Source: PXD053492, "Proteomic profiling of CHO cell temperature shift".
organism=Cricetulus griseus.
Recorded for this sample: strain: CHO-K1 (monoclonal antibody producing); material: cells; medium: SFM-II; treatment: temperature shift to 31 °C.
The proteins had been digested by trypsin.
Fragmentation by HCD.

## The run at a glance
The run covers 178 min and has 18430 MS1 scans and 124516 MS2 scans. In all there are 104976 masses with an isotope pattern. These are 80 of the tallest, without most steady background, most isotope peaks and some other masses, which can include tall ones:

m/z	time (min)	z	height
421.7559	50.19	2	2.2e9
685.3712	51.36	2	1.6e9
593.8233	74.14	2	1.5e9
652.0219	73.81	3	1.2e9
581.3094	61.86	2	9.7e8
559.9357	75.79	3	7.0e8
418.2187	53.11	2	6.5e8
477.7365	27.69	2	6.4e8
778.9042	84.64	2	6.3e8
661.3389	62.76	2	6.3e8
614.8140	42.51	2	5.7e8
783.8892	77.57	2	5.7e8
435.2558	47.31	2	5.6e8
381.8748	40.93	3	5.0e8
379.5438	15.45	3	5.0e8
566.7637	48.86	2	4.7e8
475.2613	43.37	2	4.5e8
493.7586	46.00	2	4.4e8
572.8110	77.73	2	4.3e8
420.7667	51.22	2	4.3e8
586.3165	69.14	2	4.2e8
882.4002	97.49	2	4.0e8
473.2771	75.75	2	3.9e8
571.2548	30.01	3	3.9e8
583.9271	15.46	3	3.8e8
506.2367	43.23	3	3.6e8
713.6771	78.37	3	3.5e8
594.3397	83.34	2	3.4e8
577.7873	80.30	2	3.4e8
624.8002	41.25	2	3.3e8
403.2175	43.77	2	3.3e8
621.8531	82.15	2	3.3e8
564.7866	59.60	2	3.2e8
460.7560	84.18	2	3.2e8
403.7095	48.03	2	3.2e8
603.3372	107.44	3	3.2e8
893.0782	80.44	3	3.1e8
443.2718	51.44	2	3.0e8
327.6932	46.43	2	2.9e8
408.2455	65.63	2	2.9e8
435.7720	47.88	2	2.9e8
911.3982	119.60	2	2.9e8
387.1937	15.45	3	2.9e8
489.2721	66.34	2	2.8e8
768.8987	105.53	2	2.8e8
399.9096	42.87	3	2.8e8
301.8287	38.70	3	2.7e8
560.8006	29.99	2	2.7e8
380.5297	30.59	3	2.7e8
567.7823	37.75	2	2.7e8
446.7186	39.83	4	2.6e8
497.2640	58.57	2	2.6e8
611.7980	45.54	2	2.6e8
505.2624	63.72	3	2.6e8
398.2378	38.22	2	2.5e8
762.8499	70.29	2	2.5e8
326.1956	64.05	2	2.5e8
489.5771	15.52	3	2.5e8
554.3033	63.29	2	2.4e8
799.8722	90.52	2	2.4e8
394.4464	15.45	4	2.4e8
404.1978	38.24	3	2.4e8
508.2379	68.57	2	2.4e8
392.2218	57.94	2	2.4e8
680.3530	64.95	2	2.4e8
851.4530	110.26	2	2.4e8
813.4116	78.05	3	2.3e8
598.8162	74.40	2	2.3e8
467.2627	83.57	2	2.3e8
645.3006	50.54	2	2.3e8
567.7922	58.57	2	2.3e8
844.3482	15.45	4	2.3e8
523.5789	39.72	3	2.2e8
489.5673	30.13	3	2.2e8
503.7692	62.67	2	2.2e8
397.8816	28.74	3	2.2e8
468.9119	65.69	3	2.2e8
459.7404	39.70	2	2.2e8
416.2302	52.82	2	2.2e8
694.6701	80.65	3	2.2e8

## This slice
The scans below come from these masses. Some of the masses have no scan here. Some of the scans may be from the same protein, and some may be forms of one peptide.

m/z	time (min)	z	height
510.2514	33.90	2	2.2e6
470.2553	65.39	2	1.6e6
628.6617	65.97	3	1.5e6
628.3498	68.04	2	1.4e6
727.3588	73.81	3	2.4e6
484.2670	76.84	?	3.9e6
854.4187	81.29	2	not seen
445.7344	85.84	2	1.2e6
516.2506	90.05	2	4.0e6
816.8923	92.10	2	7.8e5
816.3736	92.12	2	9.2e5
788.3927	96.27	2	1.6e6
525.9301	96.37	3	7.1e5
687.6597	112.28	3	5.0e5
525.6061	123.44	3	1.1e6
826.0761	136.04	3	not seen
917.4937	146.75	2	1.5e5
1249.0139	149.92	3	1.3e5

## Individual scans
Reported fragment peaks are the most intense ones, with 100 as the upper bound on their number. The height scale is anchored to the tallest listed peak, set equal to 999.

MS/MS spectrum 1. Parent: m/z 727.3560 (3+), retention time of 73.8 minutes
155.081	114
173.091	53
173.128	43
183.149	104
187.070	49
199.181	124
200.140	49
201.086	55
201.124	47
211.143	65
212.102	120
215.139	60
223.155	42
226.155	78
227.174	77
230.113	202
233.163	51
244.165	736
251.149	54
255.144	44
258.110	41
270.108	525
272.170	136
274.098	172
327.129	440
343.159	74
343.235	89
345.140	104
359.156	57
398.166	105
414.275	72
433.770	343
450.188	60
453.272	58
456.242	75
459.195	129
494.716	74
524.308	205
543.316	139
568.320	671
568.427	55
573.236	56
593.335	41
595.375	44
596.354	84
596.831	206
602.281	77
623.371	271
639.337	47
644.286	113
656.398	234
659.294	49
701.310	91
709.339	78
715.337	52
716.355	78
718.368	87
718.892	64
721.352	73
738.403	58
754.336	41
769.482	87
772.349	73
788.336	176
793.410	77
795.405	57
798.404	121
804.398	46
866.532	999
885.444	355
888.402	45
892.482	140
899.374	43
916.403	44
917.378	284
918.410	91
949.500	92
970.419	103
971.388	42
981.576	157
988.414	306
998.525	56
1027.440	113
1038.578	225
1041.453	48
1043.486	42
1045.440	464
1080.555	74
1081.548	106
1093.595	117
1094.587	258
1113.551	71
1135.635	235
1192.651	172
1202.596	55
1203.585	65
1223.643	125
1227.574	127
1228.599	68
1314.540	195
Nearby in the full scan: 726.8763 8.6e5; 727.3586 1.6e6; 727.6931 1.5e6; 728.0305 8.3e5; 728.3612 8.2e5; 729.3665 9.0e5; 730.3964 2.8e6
Assignment: SGEAKEGEEAGPGDPLLEAVPK - 99%
Protein: Hsp90 co-chaperone Cdc37 (Cdc37, A0A9J7GWX8)
Marked peaks:
int GP 155.081
int EA-CO 173.091
int PL-CO 183.149
int GE 187.070
int LL-CO 199.181
int AK 200.140
int EA 201.086
int PL 211.143
int GPG 212.102
y2-H2O 226.155
int LL 227.174
y2 244.165
int GEA 258.110
int PGD 270.108
b4-H2O 327.129
y3 343.235
b4 345.140
y4 414.275
y8++ 433.770
b9-H2O++ 450.188
int PLLE 453.272
b9++ 459.195
b10++ 494.716
int PLLEA 524.308
y5 543.316
y11++ 568.320
y12++ 596.831
b6 602.281
int PLLEAV 623.371
y6 656.398
b7 659.294
precursor-H2O+++ 721.352
b16-NH3++ 754.336
y7 769.482
b8 788.336
y8 866.532
b9-H2O 899.374
b9 917.378
b10-H2O 970.419
b10-NH3 971.388
y9 981.576
b10 988.414
b11-H2O 1027.440
y10 1038.578
b11 1045.440
y11 1135.635
y12 1192.651
b14 1314.540

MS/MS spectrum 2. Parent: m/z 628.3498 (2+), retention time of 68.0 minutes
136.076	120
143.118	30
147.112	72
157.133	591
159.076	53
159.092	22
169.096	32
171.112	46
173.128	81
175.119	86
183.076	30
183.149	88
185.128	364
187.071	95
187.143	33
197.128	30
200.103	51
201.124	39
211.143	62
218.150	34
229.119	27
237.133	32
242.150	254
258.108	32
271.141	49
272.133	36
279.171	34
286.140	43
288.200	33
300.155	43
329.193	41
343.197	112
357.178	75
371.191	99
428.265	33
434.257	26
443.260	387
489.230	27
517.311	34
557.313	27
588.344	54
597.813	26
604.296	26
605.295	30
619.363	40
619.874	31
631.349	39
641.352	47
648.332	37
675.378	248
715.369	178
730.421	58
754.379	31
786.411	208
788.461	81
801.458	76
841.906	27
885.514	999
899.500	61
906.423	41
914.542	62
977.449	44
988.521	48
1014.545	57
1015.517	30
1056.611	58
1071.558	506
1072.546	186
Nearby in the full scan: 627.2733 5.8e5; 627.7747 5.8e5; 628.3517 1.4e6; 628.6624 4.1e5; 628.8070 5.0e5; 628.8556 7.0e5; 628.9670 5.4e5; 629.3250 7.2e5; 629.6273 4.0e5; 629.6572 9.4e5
Assignment: ALGEPLSATQLR - 99%
Protein: Cholinephosphotransferase 1 (Chpt1, A0A8C2LVF9)
Marked peaks:
int LG-CO 143.118
a2 157.133
int SA 159.076
int LG 171.112
int LS-CO 173.128
y1 175.119
int PL-CO 183.149
b2 185.128
int GE 187.071
int LS 201.124
int PL 211.143
b3 242.150
y2 288.200
int LGE 300.155
a4 343.197
b4 371.191
y8-H2O++ 434.257
y8++ 443.260
y4 517.311
y5 588.344
y6 675.378
y7 788.461
y8 885.514
y9 1014.545

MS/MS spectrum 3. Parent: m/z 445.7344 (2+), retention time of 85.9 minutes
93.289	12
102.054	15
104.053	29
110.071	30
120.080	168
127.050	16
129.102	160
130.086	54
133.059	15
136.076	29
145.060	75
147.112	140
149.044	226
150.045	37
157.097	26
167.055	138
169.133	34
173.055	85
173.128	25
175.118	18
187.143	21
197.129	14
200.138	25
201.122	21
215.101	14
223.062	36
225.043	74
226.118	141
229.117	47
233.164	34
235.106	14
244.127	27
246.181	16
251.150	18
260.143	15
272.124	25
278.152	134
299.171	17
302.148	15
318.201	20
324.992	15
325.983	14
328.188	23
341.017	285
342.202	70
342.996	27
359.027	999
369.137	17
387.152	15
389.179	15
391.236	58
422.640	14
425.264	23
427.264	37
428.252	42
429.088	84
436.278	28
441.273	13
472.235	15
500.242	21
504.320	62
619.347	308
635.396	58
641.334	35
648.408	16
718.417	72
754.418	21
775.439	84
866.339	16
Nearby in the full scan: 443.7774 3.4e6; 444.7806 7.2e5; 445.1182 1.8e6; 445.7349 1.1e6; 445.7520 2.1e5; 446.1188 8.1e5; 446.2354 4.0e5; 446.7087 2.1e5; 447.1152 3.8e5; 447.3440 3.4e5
Assignment: DGVDKFPI - 95%
Protein: Olfactory receptor (H671_6g16038, A0A061HYR3)
Marked peaks:
imm. F 120.080
a2 145.060
b2 173.055
a3 244.127
b3 272.124
b4-H2O 369.137
b4 387.152
y4 504.320
y5 619.347
y6 718.417
y7 775.439

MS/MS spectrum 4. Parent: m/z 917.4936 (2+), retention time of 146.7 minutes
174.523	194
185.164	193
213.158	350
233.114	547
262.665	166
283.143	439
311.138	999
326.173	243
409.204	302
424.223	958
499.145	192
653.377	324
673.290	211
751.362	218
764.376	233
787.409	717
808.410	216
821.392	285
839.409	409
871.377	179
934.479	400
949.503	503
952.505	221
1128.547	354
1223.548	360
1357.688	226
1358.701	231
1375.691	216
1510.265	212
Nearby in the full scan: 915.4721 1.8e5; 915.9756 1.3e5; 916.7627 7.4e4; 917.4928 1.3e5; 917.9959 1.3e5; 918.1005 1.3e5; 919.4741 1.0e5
Assignment: YFILPDSLPLDTLLVD - 75% or another sequence or form - 25%
Protein: Small nuclear ribonucleoprotein Sm D1 (Snrpd1, A0A8C2MQG7), if the peptide is right
Marked peaks:
y2 233.114
a2 283.143
b2 311.138
int LPD 326.173
b3 424.223
b8 949.503
b12-H2O 1357.688
b12-H2O iso1 1358.701
b12 1375.691

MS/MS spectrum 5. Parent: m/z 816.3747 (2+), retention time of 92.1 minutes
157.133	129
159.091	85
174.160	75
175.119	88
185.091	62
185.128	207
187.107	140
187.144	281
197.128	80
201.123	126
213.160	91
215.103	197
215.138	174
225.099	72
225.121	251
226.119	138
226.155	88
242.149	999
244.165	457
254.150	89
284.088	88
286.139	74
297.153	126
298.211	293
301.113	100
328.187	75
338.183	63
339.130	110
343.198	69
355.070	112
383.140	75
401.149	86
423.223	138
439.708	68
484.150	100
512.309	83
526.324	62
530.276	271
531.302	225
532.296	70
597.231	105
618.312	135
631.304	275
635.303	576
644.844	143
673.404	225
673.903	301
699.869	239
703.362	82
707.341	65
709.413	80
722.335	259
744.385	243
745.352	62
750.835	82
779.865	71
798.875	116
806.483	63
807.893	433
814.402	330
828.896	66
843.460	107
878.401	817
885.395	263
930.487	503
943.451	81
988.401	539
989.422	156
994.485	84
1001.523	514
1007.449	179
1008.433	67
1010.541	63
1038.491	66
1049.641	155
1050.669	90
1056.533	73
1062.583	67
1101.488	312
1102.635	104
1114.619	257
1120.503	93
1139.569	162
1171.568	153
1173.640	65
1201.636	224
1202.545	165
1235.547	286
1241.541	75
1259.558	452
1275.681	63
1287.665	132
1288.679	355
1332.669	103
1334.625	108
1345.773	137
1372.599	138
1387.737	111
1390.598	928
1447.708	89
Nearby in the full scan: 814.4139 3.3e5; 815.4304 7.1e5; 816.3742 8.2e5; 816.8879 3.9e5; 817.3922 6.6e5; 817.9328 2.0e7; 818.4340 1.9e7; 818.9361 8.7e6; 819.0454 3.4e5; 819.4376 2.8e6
Assignment: [Gln->pyro-Glu]-QGDM[Oxidation]SLASVLTPEER - 90%
Protein: EPM2A-interacting protein 1 (Epm2aip1, G3HTA6)
Marked peaks:
y1 175.119
b3 284.088
y5 631.304
y6 744.385
y7 843.460
y8 930.487
y9 1001.523
y10 1114.619
y11 1201.636

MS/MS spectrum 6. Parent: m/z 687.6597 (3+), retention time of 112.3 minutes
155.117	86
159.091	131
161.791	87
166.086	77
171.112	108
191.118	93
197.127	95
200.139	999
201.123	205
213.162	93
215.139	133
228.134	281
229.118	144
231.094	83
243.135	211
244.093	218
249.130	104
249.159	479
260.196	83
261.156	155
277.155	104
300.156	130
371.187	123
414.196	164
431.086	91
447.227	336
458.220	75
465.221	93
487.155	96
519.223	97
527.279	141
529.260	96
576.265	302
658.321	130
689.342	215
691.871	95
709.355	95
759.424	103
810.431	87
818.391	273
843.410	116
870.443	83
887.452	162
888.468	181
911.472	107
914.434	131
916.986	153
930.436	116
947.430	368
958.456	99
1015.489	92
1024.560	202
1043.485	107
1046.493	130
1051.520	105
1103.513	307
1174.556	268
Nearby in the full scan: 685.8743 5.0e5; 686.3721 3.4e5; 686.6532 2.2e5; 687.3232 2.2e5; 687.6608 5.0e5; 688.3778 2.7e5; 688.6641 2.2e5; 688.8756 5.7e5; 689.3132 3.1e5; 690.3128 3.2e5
Assignment: NIADLMTQAGVEELEGENK - 99%
Protein: Heat shock factor-binding protein 1 (I79_000282, G3GRY7)
Marked peaks:
a2 200.139
int DL-CO 201.123
int EL-CO 215.139
b2 228.134
int DL 229.118
int EL 243.135
int EN 244.093
y2 261.156
int IAD 300.156
b4 414.196
y4 447.227
y8-H2O++ 465.221
b5 527.279
y5 576.265
b6 658.321
y6 689.342
y7 818.391
y8 947.430
b9 958.456
b10 1015.489
y9 1046.493
y10 1103.513
y11 1174.556

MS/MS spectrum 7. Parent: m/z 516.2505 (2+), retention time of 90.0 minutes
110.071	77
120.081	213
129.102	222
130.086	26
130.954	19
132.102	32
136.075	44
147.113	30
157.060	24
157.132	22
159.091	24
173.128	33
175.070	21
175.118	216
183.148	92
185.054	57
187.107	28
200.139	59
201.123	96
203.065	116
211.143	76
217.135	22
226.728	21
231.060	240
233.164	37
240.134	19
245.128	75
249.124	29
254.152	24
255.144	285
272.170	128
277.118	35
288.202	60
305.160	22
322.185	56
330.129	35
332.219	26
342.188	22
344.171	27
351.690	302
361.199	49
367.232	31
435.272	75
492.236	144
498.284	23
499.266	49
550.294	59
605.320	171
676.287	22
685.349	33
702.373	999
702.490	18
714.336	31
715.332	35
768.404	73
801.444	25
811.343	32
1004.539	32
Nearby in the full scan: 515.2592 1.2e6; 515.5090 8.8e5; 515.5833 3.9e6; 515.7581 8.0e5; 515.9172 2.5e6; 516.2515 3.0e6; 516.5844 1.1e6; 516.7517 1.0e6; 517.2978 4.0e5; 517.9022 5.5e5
Assignment: DDVPLMWR - 99%
Protein: Bifunctional 3'-phosphoadenosine 5'-phosphosulfate synthase 1 (LOC118238042, A0A8C2MWZ9)
Marked peaks:
imm. W 159.091
y1 175.118
int PL-CO 183.148
a2 203.065
int PL 211.143
b2 231.060
b3 330.129
y2-NH3 344.171
y5++ 351.690
y2 361.199
y3 492.236
y4 605.320
y5-NH3 685.349
y5 702.373
y6 801.444

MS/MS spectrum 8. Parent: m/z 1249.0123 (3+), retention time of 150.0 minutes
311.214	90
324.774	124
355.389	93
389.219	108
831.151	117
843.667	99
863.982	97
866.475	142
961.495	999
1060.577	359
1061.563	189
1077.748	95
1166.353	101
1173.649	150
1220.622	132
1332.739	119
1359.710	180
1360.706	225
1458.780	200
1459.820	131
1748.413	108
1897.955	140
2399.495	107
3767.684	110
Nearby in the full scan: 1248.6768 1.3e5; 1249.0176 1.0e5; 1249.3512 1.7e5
Assignment: LQFILAEEQFILSQAALLQQVDALVPMLDSASIK via the M+2 peak - 50% or another sequence or form - 50%
Protein: Dynactin 3 (Dctn3, A0A3L7I3D1), if the peptide is right
Marked peaks:
b3 389.219
y9 961.495
y10 1060.577
y11 1173.649
y13 1359.710
y13 iso1 1360.706
y14 1458.780

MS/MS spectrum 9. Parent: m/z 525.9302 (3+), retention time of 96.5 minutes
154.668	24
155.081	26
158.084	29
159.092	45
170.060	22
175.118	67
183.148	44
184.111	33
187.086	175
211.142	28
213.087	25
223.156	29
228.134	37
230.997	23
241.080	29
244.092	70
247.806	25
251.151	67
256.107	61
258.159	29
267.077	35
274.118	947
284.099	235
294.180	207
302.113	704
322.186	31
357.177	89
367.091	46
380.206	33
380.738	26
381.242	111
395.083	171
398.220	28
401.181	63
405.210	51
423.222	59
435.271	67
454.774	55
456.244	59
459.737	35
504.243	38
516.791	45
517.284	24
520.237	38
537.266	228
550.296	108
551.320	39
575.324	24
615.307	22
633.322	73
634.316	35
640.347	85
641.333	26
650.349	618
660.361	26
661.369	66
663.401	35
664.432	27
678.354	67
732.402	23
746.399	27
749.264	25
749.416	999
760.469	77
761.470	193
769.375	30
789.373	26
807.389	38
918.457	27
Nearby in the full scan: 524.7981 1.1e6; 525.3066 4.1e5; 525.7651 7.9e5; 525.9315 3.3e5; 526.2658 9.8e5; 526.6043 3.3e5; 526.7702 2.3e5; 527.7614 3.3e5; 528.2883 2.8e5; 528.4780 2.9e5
Assignment: HLFELEEQDLFR - 90%
Protein: EH domain-containing protein 2 isoform X2 (LOC100764187, A0A8C2QKU1)
Marked peaks:
y1 175.118
a2 223.156
b2 251.151
y2 322.186
b3-H2O 380.206
b3 398.220
y3 435.271
y4 550.296
b5 640.347
y5 678.354
b6 769.375
y6 807.389
Likely co-fragmented peptide: DWVLNEFK (2+, m/z 525.76): y2 294.180, b2 302.113, b3 401.181, y3 423.222, y4 537.266, y5 650.349, y6 749.416

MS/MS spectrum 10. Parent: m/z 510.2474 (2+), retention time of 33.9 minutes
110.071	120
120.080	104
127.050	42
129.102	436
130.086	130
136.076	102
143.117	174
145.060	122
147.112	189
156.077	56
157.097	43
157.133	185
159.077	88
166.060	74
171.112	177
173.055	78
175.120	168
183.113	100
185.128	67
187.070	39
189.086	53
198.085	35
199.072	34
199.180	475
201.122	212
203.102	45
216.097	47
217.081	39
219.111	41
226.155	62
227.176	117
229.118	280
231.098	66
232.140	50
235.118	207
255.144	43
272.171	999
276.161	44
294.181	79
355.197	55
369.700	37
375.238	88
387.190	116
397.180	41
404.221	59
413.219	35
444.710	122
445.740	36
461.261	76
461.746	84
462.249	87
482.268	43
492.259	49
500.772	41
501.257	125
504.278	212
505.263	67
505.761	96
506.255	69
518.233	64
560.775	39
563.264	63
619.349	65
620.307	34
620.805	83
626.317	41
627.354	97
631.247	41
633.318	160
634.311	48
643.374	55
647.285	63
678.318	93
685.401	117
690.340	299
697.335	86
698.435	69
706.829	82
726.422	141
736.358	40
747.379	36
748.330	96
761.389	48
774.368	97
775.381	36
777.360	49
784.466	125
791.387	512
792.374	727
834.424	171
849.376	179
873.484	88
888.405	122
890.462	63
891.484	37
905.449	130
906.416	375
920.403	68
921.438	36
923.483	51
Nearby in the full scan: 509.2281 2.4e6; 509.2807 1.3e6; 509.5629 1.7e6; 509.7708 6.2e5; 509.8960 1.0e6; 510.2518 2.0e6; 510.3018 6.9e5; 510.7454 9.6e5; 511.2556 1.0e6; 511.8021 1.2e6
Assignment: VATTEMDPR - 90%
Protein: EPM2A-interacting protein 1 (Epm2aip1, G3HTA6)
Marked peaks:
a2 143.117
b2 171.112
y1 175.120
y2-NH3 255.144
y2 272.171
b4-H2O 355.197
y4 518.233
y5 647.285
b7 748.330
y7 849.376
y8 920.403

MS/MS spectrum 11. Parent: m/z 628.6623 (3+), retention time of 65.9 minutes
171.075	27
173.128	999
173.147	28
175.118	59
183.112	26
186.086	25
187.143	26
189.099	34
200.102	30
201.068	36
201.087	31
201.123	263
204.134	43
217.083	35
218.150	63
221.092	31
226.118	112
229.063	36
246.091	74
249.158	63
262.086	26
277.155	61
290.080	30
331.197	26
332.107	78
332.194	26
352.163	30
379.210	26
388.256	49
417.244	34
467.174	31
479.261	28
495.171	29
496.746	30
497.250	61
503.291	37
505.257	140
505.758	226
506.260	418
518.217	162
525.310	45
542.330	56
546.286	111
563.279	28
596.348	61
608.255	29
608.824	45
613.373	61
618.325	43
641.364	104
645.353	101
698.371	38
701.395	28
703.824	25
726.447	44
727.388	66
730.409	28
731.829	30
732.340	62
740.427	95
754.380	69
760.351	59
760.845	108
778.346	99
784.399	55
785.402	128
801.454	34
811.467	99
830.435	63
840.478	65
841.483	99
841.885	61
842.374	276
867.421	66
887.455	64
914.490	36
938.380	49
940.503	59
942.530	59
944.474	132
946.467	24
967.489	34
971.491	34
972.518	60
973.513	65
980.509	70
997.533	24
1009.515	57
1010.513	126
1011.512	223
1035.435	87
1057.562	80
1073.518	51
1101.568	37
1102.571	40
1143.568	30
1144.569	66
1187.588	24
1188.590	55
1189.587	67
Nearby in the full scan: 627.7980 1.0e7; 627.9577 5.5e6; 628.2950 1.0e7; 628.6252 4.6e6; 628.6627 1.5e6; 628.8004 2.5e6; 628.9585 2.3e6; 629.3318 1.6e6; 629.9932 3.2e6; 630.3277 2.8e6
Assignment: LRELEVAEGGGQVELER - 90%
Protein: Hsp90 co-chaperone Cdc37 (Cdc37, A0A9J7GWX8)
Marked peaks:
y1 175.118
y3 417.244
y4 546.286
b5 641.364
y5 645.353
b6 740.427
b7 811.467
y7 830.435
y8 887.455
b8 940.503
y9 944.474
b9-NH3 980.509
b9 997.533
y10 1073.518
y11 1144.569
Likely co-fragmented peptide: TVYGGGC[Carbamidomethyl]SEMLMAHAVAK (3+, m/z 627.96): b2 201.123, y2 218.150, y4 388.256, y5 525.310, y6 596.348, y7 727.388, y8 840.478, y11 1187.588

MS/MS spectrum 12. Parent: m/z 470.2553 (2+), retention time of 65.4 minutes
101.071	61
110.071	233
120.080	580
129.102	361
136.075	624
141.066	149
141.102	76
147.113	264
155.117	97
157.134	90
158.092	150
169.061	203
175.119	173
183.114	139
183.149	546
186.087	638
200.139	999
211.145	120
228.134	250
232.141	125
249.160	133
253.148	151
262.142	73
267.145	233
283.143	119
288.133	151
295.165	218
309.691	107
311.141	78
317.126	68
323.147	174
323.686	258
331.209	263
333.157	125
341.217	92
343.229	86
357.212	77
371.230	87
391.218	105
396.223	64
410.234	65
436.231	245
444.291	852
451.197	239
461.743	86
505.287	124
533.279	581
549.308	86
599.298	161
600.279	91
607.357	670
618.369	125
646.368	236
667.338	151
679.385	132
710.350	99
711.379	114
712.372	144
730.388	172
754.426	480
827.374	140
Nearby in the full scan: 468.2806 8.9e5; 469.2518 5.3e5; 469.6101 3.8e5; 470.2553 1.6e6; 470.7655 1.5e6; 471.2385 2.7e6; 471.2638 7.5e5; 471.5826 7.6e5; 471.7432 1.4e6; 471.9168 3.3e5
Assignment: ANFYIVGR - 99%
Protein: Bifunctional 3'-phosphoadenosine 5'-phosphosulfate synthase 1 (LOC118238042, A0A8C2MWZ9)
Marked peaks:
imm. F 120.080
imm. Y 136.075
a2 158.092
b2-NH3 169.061
y1 175.119
b2 186.087
y2 232.141
y3 331.209
b3 333.157
y4 444.291
precursor-NH3++ 461.743
y5 607.357
y6 754.426

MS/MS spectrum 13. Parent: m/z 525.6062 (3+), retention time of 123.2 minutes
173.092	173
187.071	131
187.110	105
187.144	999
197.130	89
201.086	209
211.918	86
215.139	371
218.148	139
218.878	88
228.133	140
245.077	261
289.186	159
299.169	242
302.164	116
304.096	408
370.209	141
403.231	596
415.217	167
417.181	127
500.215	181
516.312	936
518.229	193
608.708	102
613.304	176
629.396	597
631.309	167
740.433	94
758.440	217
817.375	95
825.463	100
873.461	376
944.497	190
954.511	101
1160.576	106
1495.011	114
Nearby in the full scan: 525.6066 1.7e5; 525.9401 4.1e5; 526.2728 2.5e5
Assignment: no confident match

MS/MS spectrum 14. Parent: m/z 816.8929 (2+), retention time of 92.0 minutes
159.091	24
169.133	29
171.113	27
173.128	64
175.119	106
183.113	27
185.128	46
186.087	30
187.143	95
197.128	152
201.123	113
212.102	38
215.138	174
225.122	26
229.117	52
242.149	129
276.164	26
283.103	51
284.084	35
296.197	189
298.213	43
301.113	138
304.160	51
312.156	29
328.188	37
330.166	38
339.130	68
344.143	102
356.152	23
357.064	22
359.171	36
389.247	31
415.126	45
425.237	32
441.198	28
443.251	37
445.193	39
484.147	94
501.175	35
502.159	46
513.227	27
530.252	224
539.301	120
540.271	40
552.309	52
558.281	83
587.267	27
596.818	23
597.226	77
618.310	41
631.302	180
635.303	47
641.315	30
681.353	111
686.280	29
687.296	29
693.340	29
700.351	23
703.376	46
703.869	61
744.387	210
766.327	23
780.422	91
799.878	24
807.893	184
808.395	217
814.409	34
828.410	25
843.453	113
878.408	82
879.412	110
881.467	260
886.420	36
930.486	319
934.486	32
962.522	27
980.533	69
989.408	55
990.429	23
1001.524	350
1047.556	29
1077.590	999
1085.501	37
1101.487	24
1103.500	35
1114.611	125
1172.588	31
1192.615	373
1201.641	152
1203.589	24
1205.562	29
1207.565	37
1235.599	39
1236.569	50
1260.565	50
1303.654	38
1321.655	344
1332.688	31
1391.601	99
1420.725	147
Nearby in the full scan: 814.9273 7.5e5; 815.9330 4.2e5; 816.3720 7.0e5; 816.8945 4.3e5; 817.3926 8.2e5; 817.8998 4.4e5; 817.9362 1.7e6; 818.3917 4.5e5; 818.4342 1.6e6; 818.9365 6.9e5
Compared with scan 5, this peptide measures about 1.04 Da heavier. Shared peaks include scan 5's y1, y5, y6, y7, y8, y9, y10 and y11.
Assignment: QGDMSLASVLTPEER - 99%
Protein: EPM2A-interacting protein 1 (Epm2aip1, G3HTA6)
Marked peaks:
y1 175.119
b2 186.087
b3-H2O 283.103
b3-NH3 284.084
b3 301.113
y2 304.160
b4-NH3 415.126
b5-H2O 501.175
b5-NH3 502.159
y4-NH3 513.227
y4 530.252
y5 631.302
b7-NH3 686.280
y6 744.387
precursor-H2O++ 807.893
precursor-H2O++ iso1 808.395
y7 843.453
y8 930.486
y9 1001.524
y10 1114.611
y11 1201.641
y12 1332.688

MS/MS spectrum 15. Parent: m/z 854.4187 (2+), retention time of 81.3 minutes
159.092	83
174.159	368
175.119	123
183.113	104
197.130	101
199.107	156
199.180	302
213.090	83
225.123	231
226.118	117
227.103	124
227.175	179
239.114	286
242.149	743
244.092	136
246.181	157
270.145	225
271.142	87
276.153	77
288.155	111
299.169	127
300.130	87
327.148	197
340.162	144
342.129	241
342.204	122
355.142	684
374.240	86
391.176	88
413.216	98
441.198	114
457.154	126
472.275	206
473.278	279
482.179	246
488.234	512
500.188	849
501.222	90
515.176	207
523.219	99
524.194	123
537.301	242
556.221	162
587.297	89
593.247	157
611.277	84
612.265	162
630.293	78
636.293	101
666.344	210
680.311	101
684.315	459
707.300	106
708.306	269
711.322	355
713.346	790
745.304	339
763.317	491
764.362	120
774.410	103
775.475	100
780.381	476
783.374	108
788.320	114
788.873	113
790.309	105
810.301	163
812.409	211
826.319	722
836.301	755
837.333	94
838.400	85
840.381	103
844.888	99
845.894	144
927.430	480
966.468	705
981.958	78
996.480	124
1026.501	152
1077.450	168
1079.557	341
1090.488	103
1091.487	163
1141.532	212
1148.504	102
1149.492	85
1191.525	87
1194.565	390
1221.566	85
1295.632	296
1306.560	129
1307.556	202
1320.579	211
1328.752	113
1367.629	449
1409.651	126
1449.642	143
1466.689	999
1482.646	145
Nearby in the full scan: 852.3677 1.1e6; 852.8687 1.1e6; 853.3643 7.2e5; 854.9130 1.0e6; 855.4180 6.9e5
Assignment: LQGNTDLWNEYQVK - 99%
Protein: EPM2A-interacting protein 1 (Epm2aip1, G3HTA6)
Marked peaks:
imm. W 159.092
b2-NH3 225.123
b2 242.149
y2 246.181
b3 299.169
int QGN 300.130
y3 374.240
b4 413.216
y4 537.301
b6-H2O 611.277
b6-NH3 612.265
y5 666.344
y6 780.381
y13-H2O++ 788.873
precursor-NH3++ 845.894
y7 966.468
y8 1079.557
y9 1194.565
y10 1295.632
y11 1409.651
y12-NH3 1449.642
y12 1466.689

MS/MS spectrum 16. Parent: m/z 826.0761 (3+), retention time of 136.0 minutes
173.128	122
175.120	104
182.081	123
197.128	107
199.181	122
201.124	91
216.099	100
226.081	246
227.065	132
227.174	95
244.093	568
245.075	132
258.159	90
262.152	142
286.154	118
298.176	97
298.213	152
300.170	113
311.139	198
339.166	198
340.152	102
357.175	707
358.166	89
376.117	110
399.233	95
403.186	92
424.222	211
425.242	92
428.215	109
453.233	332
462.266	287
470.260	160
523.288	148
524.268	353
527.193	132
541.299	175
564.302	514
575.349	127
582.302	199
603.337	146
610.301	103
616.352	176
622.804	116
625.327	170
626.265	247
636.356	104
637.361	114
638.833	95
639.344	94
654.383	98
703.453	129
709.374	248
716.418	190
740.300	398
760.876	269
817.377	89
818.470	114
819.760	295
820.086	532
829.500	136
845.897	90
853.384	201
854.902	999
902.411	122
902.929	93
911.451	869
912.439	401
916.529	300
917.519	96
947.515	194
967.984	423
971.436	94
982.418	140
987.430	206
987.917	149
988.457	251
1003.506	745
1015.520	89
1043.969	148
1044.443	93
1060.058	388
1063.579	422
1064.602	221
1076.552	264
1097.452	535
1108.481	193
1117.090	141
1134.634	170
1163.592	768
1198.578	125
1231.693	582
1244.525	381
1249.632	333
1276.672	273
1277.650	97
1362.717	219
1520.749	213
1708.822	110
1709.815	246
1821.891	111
Assignment: HMEEVNLEDFPAFSIIVDELK via the M+1 peak - 99%
Protein: EPM2A-interacting protein 1 (Epm2aip1, G3HTA6)
Marked peaks:
b4 527.193
y5 603.337
y11++ 616.352
b5 626.265
y6 716.418
b6 740.300
y7 829.500
b7 853.384
y8 916.529
b8 982.418
b9 1097.452
y10 1134.634
y11 1231.693
b10 1244.525

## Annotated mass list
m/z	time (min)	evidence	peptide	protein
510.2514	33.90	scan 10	VATTEMDPR	Epm2aip1
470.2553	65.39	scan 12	ANFYIVGR	Bifunctional 3'-phosphoadenosine 5'-phosphosulfate synthase 1 (A0A8C2MWZ9)
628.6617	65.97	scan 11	LRELEVAEGGGQVELER	Cdc37
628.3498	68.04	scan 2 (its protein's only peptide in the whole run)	ALGEPLSATQLR	Chpt1 (rests on one peptide)
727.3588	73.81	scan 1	SGEAKEGEEAGPGDPLLEAVPK	Cdc37
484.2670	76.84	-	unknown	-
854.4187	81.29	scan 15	LQGNTDLWNEYQVK	Epm2aip1
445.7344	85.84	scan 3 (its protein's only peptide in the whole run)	DGVDKFPI	Olfactory receptor (A0A061HYR3) (rests on one peptide)
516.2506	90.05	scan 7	DDVPLMWR	Bifunctional 3'-phosphoadenosine 5'-phosphosulfate synthase 1 (A0A8C2MWZ9)
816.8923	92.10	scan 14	QGDMSLASVLTPEER	Epm2aip1
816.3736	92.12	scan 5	[Gln->pyro-Glu]-QGDM[Oxidation]SLASVLTPEER	Epm2aip1
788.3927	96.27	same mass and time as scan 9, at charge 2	HLFELEEQDLFR	EH domain-containing protein 2 isoform X2 (A0A8C2QKU1)
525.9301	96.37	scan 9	HLFELEEQDLFR	EH domain-containing protein 2 isoform X2 (A0A8C2QKU1)
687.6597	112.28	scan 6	NIADLMTQAGVEELEGENK	Heat shock factor-binding protein 1 (G3GRY7)
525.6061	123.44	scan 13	unknown	-
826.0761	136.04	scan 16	HMEEVNLEDFPAFSIIVDELK via the M+1 peak	Epm2aip1
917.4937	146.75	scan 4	YFILPDSLPLDTLLVD (uncertain)	Snrpd1, if the peptide is right
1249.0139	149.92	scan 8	LQFILAEEQFILSQAALLQQVDALVPMLDSASIK via the M+2 peak (uncertain)	Dctn3, if the peptide is right

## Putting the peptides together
- Scans 1 and 11: 2 peptides of Hsp90 co-chaperone Cdc37 (Cdc37, A0A9J7GWX8). These scans cover residues 68-84 and 398-419 of its 428 residues.
- Scans 5, 10, 14, 15 and 16: 4 peptides of EPM2A-interacting protein 1 (Epm2aip1, G3HTA6). These scans cover residues 83-97, 426-446, 511-524 and 587-595 of its 606 residues.
- Scans 7 and 12: 2 peptides of Bifunctional 3'-phosphoadenosine 5'-phosphosulfate synthase 1 (LOC118238042, A0A8C2MWZ9). These scans cover residues 461-468 and 515-522 of its 624 residues.